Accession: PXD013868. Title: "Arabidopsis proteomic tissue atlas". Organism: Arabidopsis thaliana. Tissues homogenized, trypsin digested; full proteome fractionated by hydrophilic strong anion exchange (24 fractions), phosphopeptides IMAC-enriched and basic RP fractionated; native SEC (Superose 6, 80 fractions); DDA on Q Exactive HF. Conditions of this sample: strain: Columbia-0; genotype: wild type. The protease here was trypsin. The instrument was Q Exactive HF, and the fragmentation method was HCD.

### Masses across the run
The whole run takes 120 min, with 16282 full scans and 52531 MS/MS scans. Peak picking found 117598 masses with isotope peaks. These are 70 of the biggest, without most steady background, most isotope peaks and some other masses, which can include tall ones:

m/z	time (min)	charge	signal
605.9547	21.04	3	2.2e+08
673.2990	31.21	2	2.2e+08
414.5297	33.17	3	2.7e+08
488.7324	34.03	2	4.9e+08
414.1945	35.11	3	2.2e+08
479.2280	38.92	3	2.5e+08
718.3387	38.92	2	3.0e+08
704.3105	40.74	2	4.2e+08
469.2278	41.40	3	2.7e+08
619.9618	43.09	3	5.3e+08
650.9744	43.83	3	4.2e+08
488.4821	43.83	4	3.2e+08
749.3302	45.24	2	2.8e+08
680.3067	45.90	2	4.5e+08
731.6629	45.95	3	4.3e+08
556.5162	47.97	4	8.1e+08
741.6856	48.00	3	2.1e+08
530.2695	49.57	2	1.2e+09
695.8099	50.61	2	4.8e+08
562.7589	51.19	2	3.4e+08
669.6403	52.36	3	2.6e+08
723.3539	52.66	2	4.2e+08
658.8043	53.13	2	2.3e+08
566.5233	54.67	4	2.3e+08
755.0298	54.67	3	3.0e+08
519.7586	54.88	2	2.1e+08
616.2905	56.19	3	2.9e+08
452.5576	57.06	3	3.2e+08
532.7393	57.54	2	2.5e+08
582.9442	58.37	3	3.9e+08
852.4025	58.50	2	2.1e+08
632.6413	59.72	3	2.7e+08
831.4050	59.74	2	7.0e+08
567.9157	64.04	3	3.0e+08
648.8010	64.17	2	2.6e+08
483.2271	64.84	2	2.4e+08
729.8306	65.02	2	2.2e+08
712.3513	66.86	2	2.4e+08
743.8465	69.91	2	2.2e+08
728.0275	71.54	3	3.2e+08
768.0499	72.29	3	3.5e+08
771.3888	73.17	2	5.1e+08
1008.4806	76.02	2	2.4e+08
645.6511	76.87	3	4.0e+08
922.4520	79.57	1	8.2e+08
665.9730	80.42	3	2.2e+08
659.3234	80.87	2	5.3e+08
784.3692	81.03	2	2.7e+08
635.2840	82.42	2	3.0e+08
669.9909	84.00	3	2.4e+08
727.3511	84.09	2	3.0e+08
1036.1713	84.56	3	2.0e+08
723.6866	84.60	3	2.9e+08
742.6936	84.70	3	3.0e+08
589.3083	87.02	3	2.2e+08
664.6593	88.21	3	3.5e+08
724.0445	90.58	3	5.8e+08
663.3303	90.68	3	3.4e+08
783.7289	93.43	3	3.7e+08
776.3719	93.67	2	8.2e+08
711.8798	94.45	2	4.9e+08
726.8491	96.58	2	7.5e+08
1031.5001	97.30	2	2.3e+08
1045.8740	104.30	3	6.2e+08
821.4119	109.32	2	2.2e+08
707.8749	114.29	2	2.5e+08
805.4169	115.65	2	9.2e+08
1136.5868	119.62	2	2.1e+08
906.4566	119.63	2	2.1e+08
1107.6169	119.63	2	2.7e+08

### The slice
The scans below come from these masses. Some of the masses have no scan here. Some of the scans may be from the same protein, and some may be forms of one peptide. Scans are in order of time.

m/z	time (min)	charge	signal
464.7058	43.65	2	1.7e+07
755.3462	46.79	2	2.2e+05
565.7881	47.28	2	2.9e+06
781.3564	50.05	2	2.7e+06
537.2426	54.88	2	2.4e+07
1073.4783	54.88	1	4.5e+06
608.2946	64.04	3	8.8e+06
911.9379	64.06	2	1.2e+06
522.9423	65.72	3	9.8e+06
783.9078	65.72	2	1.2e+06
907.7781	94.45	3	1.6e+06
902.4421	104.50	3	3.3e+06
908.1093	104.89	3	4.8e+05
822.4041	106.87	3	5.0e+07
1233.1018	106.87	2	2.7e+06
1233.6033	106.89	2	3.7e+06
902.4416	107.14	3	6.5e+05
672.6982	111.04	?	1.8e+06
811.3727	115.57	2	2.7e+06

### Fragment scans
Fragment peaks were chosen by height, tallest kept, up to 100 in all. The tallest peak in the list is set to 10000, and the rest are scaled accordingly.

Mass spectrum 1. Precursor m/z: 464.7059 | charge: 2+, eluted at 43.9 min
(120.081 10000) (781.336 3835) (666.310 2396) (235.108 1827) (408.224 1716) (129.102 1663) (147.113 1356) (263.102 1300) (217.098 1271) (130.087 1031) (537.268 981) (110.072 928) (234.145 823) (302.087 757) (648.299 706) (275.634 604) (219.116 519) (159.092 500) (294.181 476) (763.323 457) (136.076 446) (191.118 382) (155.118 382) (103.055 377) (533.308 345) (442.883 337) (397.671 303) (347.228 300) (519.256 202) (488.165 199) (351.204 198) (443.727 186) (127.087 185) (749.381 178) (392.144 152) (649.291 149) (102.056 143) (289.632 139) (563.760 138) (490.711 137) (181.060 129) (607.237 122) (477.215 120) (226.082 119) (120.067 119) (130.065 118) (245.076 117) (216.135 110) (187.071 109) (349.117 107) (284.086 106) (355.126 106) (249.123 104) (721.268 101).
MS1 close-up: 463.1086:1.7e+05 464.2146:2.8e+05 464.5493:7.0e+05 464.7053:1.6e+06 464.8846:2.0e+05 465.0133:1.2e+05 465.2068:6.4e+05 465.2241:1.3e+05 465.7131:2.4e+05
Ion assignments:
* 147.11 = y1 +K
* 294.18 = y2 +F
* 351.20 = y3 +G
* 408.22 = y4 +G
* 537.27 = y5 +E
* 666.31 = y6 +E
* 781.34 = y7 +D
* 263.10 = b2 +FD
* 392.14 = b3 +E
* 129.10 = y1-18
* 130.09 = y1-17
* 519.26 = y5-18
* 648.30 = y6-18
* 763.32 = y7-18
* 235.11 = a2
* 187.07 = internal EG
* 245.08 = internal DE
* 102.06 = Imm-E
* 120.08 = Imm-F
First choice: FDEEGGFK, probability 99%
Protein: DNA-directed RNA polymerase II subunit RPB1 (NRPB1, P18616)

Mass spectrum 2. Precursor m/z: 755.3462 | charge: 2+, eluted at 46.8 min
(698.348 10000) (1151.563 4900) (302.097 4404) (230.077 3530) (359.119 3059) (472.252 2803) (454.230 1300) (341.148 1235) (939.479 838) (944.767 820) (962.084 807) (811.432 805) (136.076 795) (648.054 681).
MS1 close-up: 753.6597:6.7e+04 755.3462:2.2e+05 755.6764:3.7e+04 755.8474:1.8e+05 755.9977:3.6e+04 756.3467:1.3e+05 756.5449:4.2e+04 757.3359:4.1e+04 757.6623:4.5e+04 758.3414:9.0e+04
Ion assignments:
* 472.25 = y4
* 698.35 = y6 +PE
* 811.43 = y7 +L
* 939.48 = y8 +Q
* 1151.56 = y10 +PD
* 230.08 = b2 +ND
* 359.12 = b3 +E
* 454.23 = internal PDQL
First choice: NDEPDQLPEPAER, probability 99%
Protein: DNA-directed RNA polymerase II subunit RPB1 (NRPB1, P18616)

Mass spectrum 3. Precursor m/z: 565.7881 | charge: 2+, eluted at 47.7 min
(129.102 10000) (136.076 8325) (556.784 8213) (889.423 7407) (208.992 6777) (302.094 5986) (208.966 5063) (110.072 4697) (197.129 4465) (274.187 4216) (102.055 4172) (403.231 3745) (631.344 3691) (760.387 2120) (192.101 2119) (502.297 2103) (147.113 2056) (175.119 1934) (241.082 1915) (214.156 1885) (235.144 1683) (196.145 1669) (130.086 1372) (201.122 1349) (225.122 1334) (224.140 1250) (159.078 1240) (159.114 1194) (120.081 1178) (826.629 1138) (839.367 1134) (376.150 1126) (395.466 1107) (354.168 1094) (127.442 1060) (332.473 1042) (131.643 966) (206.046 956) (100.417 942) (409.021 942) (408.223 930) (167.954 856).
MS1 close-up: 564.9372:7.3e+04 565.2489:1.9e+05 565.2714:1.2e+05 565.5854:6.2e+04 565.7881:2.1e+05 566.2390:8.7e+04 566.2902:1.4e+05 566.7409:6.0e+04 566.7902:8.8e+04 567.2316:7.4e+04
Ion assignments:
* 175.12 = y1 +R
* 274.19 = y2 +V
* 403.23 = y3 +E
* 502.30 = y4 +V
* 631.34 = y5 +E
* 760.39 = y6 +E
* 889.42 = y7 +E
* 224.14 = b2-18
* 225.12 = b2-17
* 354.17 = b3-17
* 839.37 = b7-18
* 214.16 = a2
* 556.78 = prec-18^2+
* 102.06 = Imm-E
First choice: QLEEEVEVR, probability 99%
Protein: Glycine--tRNA ligase, chloroplastic/mitochondrial 2 (EDD1, Q8L785)

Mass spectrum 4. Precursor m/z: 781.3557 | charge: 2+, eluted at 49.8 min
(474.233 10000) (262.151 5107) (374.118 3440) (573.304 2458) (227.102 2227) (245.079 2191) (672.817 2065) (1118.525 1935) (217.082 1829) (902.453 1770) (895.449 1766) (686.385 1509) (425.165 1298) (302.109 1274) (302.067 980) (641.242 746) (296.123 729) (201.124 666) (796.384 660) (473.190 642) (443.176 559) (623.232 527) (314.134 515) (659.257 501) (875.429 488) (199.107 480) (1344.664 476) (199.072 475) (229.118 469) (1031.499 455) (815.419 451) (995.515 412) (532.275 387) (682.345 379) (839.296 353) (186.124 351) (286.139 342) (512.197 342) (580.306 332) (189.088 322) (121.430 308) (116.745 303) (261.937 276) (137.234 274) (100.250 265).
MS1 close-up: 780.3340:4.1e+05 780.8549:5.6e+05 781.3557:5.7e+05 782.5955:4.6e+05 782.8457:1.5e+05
Ion assignments:
* 262.15 = y2 +SR
* 474.23 = y4 +PD
* 573.30 = y5 +V
* 686.39 = y6 +L
* 815.42 = y7 +E
* 902.45 = y8 +S
* 1031.50 = y9 +E
* 1118.53 = y10 +S
* 672.82 = y12^2+ +PE
* 217.08 = b2 +ES
* 314.13 = b3 +P
* 443.18 = b4 +E
* 659.26 = b6 +SE
* 199.07 = b2-18
* 296.12 = b3-18
* 425.17 = b4-18
* 512.20 = b5-18
* 641.24 = b6-18
* 189.09 = a2
* 286.14 = a3
* 199.11 = internal PE-28
* 227.10 = internal PE
First choice: ESPESESELVPDSR as its M+1 isotope, probability 99%
Protein: Uncharacterized protein (At2g28120, A0A178VZ10)

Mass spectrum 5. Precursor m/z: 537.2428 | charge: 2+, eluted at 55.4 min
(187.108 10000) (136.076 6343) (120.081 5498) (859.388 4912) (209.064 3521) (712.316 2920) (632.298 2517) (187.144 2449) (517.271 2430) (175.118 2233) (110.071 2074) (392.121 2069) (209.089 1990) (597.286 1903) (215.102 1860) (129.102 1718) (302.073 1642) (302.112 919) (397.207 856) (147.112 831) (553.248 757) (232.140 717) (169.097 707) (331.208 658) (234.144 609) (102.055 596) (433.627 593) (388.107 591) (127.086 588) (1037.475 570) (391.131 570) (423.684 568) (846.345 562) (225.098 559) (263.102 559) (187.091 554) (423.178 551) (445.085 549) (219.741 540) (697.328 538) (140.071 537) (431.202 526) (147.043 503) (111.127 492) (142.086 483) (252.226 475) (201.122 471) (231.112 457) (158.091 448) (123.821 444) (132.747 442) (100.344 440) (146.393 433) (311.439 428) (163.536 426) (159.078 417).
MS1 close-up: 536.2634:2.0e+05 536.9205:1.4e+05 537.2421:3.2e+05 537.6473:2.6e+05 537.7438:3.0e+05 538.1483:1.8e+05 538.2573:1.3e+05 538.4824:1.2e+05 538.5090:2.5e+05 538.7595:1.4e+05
Ion assignments:
* 147.11 = y1 +K
* 234.14 = y2 +S
* 397.21 = y3 +Y
* 597.29 = y5 +AE
* 712.32 = y6 +D
* 859.39 = y7 +F
* 215.10 = b2 +DV
* 129.10 = y1-18
* 187.11 = a2
* 263.10 = internal FD
* 102.06 = Imm-E
* 120.08 = Imm-F
* 136.08 = Imm-Y
First choice: DVFDAEYSK, probability 99%
Protein: DNA-directed RNA polymerase II subunit RPB1 (NRPB1, P18616)

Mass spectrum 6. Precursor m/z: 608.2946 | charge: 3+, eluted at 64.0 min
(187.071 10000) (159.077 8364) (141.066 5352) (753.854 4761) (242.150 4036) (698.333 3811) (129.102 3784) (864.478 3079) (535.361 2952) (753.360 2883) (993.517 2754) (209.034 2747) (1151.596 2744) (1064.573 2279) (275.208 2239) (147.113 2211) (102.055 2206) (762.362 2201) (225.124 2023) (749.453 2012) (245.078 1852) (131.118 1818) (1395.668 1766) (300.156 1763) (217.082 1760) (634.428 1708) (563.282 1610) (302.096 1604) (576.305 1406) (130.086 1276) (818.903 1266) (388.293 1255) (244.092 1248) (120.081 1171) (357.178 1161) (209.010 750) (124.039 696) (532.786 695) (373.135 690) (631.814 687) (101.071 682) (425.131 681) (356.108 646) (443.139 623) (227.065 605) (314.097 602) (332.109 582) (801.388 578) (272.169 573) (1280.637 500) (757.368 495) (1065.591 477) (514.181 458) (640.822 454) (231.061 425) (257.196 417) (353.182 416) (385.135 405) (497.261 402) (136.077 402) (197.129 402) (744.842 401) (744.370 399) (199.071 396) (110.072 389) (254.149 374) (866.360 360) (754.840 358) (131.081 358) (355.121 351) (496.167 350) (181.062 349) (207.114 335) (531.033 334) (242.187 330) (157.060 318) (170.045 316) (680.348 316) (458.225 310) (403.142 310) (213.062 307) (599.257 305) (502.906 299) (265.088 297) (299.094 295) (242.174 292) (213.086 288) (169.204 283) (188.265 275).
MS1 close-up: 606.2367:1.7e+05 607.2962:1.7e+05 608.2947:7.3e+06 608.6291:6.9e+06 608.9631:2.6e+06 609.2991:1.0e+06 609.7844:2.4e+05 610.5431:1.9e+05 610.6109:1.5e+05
Ion assignments:
* 147.11 = y1 +K
* 275.21 = y2 +K
* 388.29 = y3 +L
* 535.36 = y4 +F
* 634.43 = y5 +V
* 749.45 = y6 +D
* 864.48 = y7 +D
* 993.52 = y8 +E
* 497.26 = y8^2+
* 1064.57 = y9 +A
* 532.79 = y9^2+
* 1151.60 = y10 +S
* 576.31 = y10^2+
* 1280.64 = y11 +E
* 640.82 = y11^2+
* 1395.67 = y12 +D
* 698.33 = y12^2+
* 762.36 = y13^2+ +Q
* 818.90 = y14^2+ +L
* 187.07 = b2 +GE
* 300.16 = b3 +L
* 129.10 = y1-18
* 130.09 = y1-17
* 257.20 = y2-18
* 631.81 = y11-18^2+
* 753.36 = y13-18^2+
* 753.85 = y13-17^2+
* 159.08 = a2
* 199.07 = internal ES-18
* 217.08 = internal ES
* 227.07 = internal DE-18
* 231.06 = internal DD
* 242.15 = internal LQ
* 242.19 = internal LK
* 244.09 = internal QD
* 245.08 = internal DE
* 314.10 = internal DES-18
* 332.11 = internal DES
* 357.18 = internal LQD
* 373.14 = internal QDE
* 101.07 = Imm-Q
* 102.06 = Imm-E
* 120.08 = Imm-F
First choice: GELQDESAEDDVFLKK, probability 99%
Protein: DNA-directed RNA polymerase II subunit RPB1 (NRPB1, P18616)

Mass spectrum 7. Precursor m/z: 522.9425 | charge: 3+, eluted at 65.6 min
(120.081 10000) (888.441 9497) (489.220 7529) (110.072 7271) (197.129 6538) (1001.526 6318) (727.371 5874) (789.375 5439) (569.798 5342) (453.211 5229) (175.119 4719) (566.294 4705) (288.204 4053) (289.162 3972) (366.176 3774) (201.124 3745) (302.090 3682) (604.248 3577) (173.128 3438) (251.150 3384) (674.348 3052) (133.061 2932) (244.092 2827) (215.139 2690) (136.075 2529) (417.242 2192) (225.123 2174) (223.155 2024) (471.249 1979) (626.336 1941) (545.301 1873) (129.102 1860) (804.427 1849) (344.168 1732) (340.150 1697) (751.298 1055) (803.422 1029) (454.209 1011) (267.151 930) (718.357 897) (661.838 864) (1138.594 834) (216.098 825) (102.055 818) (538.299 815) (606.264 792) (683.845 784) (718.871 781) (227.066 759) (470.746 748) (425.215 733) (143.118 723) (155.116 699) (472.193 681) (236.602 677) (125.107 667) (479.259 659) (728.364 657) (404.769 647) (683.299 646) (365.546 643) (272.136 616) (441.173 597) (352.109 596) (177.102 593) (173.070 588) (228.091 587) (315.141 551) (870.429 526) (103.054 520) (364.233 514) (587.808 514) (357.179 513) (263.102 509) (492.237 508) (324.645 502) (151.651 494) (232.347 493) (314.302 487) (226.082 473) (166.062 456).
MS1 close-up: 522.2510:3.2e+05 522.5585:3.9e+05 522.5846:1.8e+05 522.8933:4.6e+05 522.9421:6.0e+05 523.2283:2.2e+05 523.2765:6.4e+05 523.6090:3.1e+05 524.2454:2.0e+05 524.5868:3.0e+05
Ion assignments:
* 175.12 = y1 +R
* 288.20 = y2 +L
* 417.24 = y3 +E
* 545.30 = y4 +Q
* 674.35 = y5 +E
* 789.38 = y6 +D
* 888.44 = y7 +V
* 1001.53 = y8 +I
* 1138.59 = y9 +H
* 569.80 = y9^2+
* 626.34 = y10^2+ +I
* 683.85 = y11^2+ +D
* 727.37 = y12^2+ +S
* 201.12 = b2 +LS
* 566.29 = b5 +DIH
* 870.43 = y7-18
* 718.36 = y12-18^2+
* 173.13 = a2
* 538.30 = a5
* 223.16 = internal IH-28
* 251.15 = internal IH
* 364.23 = internal IHI
* 366.18 = internal DIH
* 453.21 = internal SDIH
* 479.26 = internal DIHI
* 102.06 = Imm-E
* 110.07 = Imm-H
First choice: LSDIHIVDEQELR, probability 99%
Protein: Origin of replication complex subunit 2 (ORC2, Q38899)

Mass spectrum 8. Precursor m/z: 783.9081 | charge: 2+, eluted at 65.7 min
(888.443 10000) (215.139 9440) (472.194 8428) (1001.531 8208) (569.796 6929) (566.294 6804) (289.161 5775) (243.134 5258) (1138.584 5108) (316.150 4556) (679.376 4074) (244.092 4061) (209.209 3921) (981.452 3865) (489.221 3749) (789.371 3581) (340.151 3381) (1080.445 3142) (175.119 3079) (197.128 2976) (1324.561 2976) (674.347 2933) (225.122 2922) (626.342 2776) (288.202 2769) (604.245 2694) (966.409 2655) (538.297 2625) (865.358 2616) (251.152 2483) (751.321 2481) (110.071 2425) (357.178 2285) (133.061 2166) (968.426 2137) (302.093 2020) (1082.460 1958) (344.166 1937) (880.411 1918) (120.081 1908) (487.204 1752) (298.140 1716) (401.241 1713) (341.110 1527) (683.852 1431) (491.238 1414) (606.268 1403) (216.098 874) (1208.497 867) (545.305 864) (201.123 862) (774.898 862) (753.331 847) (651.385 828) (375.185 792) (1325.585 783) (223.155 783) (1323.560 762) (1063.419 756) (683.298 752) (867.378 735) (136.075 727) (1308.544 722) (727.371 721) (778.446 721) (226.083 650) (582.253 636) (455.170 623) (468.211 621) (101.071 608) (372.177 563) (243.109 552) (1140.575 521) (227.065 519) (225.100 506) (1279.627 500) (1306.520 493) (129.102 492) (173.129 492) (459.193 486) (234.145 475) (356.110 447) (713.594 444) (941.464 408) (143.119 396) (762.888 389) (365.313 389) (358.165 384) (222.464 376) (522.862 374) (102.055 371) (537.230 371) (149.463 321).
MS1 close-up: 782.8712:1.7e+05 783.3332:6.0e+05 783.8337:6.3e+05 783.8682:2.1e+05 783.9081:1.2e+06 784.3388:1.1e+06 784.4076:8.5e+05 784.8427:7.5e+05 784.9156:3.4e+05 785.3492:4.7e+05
The same neutral mass as scan 7, in a different charge state and at about the same time. Recurring here: that scan's y6, y7, y8, y9, y9^2+, y10^2+, y11^2+ and y12^2+.
Ion assignments:
* 175.12 = y1 +R
* 288.20 = y2 +L
* 545.31 = y4 +QE
* 674.35 = y5 +E
* 789.37 = y6 +D
* 888.44 = y7 +V
* 1001.53 = y8 +I
* 1138.58 = y9 +H
* 569.80 = y9^2+
* 626.34 = y10^2+ +I
* 683.85 = y11^2+ +D
* 727.37 = y12^2+ +S
* 201.12 = b2 +LS
* 316.15 = b3 +D
* 566.29 = b5 +IH
* 679.38 = b6 +I
* 778.45 = b7 +V
* 1279.63 = b11
* 298.14 = b3-18
* 173.13 = a2
* 538.30 = a5
* 651.39 = a6
* 774.90 = prec-18^2+
* 101.07 = Imm-Q
* 102.06 = Imm-E
* 110.07 = Imm-H
First choice: LSDIHIVDEQELR, probability 99%
Protein: Origin of replication complex subunit 2 (ORC2, Q38899)

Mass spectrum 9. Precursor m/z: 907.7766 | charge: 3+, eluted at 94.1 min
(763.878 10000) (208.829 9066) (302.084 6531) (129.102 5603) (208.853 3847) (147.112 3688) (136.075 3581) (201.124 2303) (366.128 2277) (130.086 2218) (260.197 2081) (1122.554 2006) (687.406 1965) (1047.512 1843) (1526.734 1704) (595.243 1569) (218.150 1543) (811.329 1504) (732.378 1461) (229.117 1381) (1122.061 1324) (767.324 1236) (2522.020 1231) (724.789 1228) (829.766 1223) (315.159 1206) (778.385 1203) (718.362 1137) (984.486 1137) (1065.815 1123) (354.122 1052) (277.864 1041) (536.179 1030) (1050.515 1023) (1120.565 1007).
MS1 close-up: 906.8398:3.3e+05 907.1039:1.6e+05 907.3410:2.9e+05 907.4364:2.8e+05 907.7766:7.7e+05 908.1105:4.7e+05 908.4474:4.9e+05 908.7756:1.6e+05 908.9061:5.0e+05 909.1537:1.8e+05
Ion assignments:
* 147.11 = y1 +K
* 218.15 = y2 +A
* 1122.06 = y20^2+
* 366.13 = b3 +YDS
* 1526.73 = b13
* 763.88 = b13^2+
* 129.10 = y1-18
* 130.09 = y1-17
* 201.12 = y2-17
* 136.08 = Imm-Y
* 1122.55 = y20^2+ M+1
First choice: YDSIM[+15.9949]QSLQLPPHFATEISEEAAK, probability 60%
Protein: Protein PAT1 homolog (PAT1, Q0WPK4), if the peptide is right

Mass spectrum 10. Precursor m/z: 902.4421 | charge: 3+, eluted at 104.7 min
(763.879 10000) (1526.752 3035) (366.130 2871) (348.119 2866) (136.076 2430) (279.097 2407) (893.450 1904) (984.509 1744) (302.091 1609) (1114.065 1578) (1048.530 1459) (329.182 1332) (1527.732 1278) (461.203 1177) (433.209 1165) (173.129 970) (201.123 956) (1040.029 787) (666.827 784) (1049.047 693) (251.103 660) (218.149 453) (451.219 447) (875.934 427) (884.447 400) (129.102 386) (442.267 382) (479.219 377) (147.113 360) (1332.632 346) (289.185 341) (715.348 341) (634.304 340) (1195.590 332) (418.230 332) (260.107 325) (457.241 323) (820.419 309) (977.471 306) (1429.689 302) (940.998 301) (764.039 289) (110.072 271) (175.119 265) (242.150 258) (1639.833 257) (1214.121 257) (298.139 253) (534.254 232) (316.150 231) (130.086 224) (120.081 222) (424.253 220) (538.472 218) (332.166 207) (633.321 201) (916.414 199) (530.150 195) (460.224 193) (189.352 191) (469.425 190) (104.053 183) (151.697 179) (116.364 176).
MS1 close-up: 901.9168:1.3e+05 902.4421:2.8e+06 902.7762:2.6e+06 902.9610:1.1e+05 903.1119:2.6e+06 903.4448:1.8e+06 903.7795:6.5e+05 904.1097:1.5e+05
Ion assignments:
* 147.11 = y1 +K
* 218.15 = y2 +A
* 289.19 = y3 +A
* 418.23 = y4 +E
* 634.30 = y6 +SE
* 977.47 = y9 +TEI
* 1048.53 = y10 +A
* 1195.59 = y11 +F
* 1332.63 = y12 +H
* 666.83 = y12^2+
* 1429.69 = y13 +P
* 715.35 = y13^2+
* 1526.75 = y14 +P
* 763.88 = y14^2+
* 1639.83 = y15 +L
* 820.42 = y15^2+
* 884.45 = y16^2+ +Q
* 941.00 = y17^2+ +L
* 984.51 = y18^2+ +S
* 1114.07 = y20^2+ +MQ
* 1214.12 = y22^2+ +SI
* 279.10 = b2 +YD
* 366.13 = b3 +S
* 479.22 = b4 +I
* 129.10 = y1-18
* 130.09 = y1-17
* 201.12 = y2-17
* 875.93 = y16-17^2+
* 1040.03 = y19-17^2+
* 348.12 = b3-18
* 461.20 = b4-18
* 251.10 = a2
* 451.22 = a4
* 242.15 = internal LQ
* 260.11 = internal MQ
* 298.14 = internal DSI-18
* 316.15 = internal DSI
* 329.18 = internal QSL
* 332.17 = internal SIM
* 442.27 = internal SLQL
* 457.24 = internal QSLQ
* 460.22 = internal SIMQ
* 104.05 = Imm-M
* 110.07 = Imm-H
* 120.08 = Imm-F
* 136.08 = Imm-Y
First choice: YDSIMQSLQLPPHFATEISEEAAK, probability 99%
Protein: Protein PAT1 homolog (PAT1, Q0WPK4)

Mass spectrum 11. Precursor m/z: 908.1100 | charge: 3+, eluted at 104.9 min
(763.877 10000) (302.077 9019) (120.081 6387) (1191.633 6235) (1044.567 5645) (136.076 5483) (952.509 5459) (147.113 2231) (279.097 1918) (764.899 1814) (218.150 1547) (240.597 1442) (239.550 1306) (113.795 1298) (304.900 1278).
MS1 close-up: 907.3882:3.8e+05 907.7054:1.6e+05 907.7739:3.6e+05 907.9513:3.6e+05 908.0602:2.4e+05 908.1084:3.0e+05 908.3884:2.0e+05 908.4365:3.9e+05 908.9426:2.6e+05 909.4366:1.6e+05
Ion assignments:
* 147.11 = y1 +K
* 218.15 = y2 +A
* 279.10 = b2 +YD
* 763.88 = b13^2+
* 120.08 = Imm-F
* 136.08 = Imm-Y
First choice: YDSIM[+15.9949]QSLQLPPHFATEISEEAAK as its M+1 isotope, probability 60%
Protein: Protein PAT1 homolog (PAT1, Q0WPK4), if the peptide is right

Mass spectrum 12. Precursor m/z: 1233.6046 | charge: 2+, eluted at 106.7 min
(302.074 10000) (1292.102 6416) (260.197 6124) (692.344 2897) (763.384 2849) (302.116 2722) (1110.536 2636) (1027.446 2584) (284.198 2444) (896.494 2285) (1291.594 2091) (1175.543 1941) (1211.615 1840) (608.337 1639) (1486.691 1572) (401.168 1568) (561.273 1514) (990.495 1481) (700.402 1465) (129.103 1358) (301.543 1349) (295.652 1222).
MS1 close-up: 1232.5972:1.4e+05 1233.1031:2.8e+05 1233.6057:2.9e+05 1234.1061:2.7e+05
Ion assignments:
* 260.20 = y2 +LK
* 692.34 = y6
* 763.38 = y7 +A
* 1110.54 = y10 +EAF
* 401.17 = b4
* 129.10 = y1-18
First choice: AAEESPSDVKEIVEAFASTEDLK as its M+1 isotope, probability 60%
Protein: Protein FATTY ACID EXPORT 3, chloroplastic (FAX3, Q9ZVH7), if the peptide is right

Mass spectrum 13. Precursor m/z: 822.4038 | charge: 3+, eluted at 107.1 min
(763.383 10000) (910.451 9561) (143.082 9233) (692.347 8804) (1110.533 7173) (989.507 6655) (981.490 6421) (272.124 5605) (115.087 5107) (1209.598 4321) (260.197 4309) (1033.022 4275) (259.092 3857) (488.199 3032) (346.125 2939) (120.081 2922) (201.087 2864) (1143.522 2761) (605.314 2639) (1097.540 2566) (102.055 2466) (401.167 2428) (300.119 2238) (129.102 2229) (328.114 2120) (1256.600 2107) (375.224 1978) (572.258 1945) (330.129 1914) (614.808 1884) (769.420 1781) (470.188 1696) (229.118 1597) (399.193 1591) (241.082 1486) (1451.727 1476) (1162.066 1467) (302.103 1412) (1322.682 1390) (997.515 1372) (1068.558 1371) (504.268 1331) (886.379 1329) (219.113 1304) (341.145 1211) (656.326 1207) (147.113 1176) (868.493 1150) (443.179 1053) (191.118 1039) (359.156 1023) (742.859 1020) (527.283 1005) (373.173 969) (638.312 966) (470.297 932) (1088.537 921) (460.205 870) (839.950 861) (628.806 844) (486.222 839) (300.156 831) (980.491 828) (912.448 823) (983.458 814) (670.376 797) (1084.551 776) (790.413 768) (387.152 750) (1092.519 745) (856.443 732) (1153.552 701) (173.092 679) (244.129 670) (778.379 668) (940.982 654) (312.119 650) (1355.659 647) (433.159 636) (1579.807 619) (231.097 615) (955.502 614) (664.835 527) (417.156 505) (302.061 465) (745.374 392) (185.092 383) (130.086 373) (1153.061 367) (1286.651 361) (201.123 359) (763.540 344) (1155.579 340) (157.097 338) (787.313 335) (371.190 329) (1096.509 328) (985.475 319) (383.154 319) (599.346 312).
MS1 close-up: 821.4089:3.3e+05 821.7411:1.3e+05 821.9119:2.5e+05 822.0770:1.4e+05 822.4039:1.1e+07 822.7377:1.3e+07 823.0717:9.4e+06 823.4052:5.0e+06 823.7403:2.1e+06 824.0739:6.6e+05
Ion assignments:
* 147.11 = y1 +K
* 260.20 = y2 +L
* 375.22 = y3 +D
* 504.27 = y4 +E
* 605.31 = y5 +T
* 692.35 = y6 +S
* 763.38 = y7 +A
* 910.45 = y8 +F
* 981.49 = y9 +A
* 1110.53 = y10 +E
* 1209.60 = y11 +V
* 1322.68 = y12 +I
* 1451.73 = y13 +E
* 1579.81 = y14 +K
* 790.41 = y14^2+
* 839.95 = y15^2+ +V
* 940.98 = y17^2+ +SD
* 989.51 = y18^2+ +P
* 1033.02 = y19^2+ +S
* 1097.54 = y20^2+ +E
* 1162.07 = y21^2+ +E
* 143.08 = b2 +AA
* 272.12 = b3 +E
* 401.17 = b4 +E
* 488.20 = b5 +S
* 787.31 = b8 +PSD
* 886.38 = b9 +V
* 1143.52 = b11 +KE
* 572.26 = b11^2+
* 1256.60 = b12 +I
* 628.81 = b12^2+
* 1355.66 = b13 +V
* 742.86 = b14^2+ +E
* 778.38 = b15^2+ +A
* 129.10 = y1-18
* 130.09 = y1-17
* 745.37 = y7-18
* 1092.52 = y10-18
* 980.49 = y18-18^2+
* 1088.54 = y20-18^2+
* 1153.06 = y21-18^2+
* 1153.55 = y21-17^2+
* 383.15 = b4-18
* 470.19 = b5-18
* 115.09 = a2
* 244.13 = a3
* 373.17 = a4
* 460.21 = a5
* 157.10 = internal SP-28
* 173.09 = internal AE-28
* 185.09 = internal SP
* 191.12 = internal AF-28
* 201.09 = internal AE
* 201.12 = internal VE-28
* 219.11 = internal AF
* 229.12 = internal VE
* 231.10 = internal TE
* 241.08 = internal EE-18
* 259.09 = internal EE
* 300.12 = internal PSD
* 300.16 = internal VEA
* 312.12 = internal AEE-18
* 328.11 = internal EES-18
* 330.13 = internal AEE
* 346.13 = internal EES
* 387.15 = internal SPSD
* 433.16 = internal STED
* 443.18 = internal EESP
* 470.30 = internal VKEI
* 527.28 = internal PSDVK
* 656.33 = internal PSDVKE
* 102.06 = Imm-E
* 120.08 = Imm-F
First choice: AAEESPSDVKEIVEAFASTEDLK, probability 99%
Protein: Protein FATTY ACID EXPORT 3, chloroplastic (FAX3, Q9ZVH7)

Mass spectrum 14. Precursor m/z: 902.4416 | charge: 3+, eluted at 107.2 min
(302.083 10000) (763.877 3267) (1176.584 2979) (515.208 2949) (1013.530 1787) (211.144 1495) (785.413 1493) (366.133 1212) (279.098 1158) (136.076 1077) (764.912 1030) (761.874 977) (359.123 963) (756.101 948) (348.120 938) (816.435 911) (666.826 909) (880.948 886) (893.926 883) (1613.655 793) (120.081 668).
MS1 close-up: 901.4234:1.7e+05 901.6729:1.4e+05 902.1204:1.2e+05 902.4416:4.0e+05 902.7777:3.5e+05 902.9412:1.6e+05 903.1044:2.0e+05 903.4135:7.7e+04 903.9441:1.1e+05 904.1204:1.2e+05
Same precursor as scan 10, but 3 min later. Recurring here: scan 10's b2, b3, y12^2+ and y14^2+.
Ion assignments:
* 666.83 = y12^2+
* 763.88 = y14^2+ +PP
* 279.10 = b2 +YD
* 366.13 = b3 +S
* 348.12 = b3-18
* 120.08 = Imm-F
* 136.08 = Imm-Y
First choice: YDSIMQSLQLPPHFATEISEEAAK, probability 60%
Protein: Protein PAT1 homolog (PAT1, Q0WPK4), if the peptide is right

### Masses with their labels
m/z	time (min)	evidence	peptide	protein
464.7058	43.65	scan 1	FDEEGGFK	NRPB1
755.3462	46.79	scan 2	NDEPDQLPEPAER	NRPB1
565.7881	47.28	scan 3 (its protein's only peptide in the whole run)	QLEEEVEVR	EDD1 (rests on one peptide)
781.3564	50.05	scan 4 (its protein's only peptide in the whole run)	ESPESESELVPDSR as its M+1 isotope	Uncharacterized protein (A0A178VZ10) (rests on one peptide)
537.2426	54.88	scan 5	DVFDAEYSK	NRPB1
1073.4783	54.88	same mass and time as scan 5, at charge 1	DVFDAEYSK	NRPB1
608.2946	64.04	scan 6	GELQDESAEDDVFLKK	NRPB1
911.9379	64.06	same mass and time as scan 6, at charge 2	GELQDESAEDDVFLKK	NRPB1
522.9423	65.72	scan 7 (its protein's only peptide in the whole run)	LSDIHIVDEQELR	ORC2 (rests on one peptide)
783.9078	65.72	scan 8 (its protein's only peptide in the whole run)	LSDIHIVDEQELR	ORC2 (rests on one peptide)
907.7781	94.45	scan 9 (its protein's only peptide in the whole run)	YDSIM[+15.9949]QSLQLPPHFATEISEEAAK (uncertain)	PAT1, if the peptide is right (rests on one peptide)
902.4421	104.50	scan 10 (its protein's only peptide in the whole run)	YDSIMQSLQLPPHFATEISEEAAK	PAT1 (rests on one peptide)
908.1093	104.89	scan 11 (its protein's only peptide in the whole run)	YDSIM[+15.9949]QSLQLPPHFATEISEEAAK as its M+1 isotope (uncertain)	PAT1, if the peptide is right (rests on one peptide)
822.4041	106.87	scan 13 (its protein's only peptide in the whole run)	AAEESPSDVKEIVEAFASTEDLK	FAX3 (rests on one peptide)
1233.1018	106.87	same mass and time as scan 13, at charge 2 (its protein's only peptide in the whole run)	AAEESPSDVKEIVEAFASTEDLK	FAX3 (rests on one peptide)
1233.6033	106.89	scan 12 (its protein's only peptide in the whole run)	AAEESPSDVKEIVEAFASTEDLK as its M+1 isotope (uncertain)	FAX3, if the peptide is right (rests on one peptide)
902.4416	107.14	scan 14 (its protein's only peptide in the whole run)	YDSIMQSLQLPPHFATEISEEAAK (uncertain)	PAT1, if the peptide is right (rests on one peptide)
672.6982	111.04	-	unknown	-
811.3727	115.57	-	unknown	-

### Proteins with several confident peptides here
- Scans 1, 2, 5 and 6: 4 peptides of DNA-directed RNA polymerase II subunit RPB1 (NRPB1, P18616). These scans cover residues 197-209, 946-954, 1268-1283 and 1313-1320 of its 1839 residues.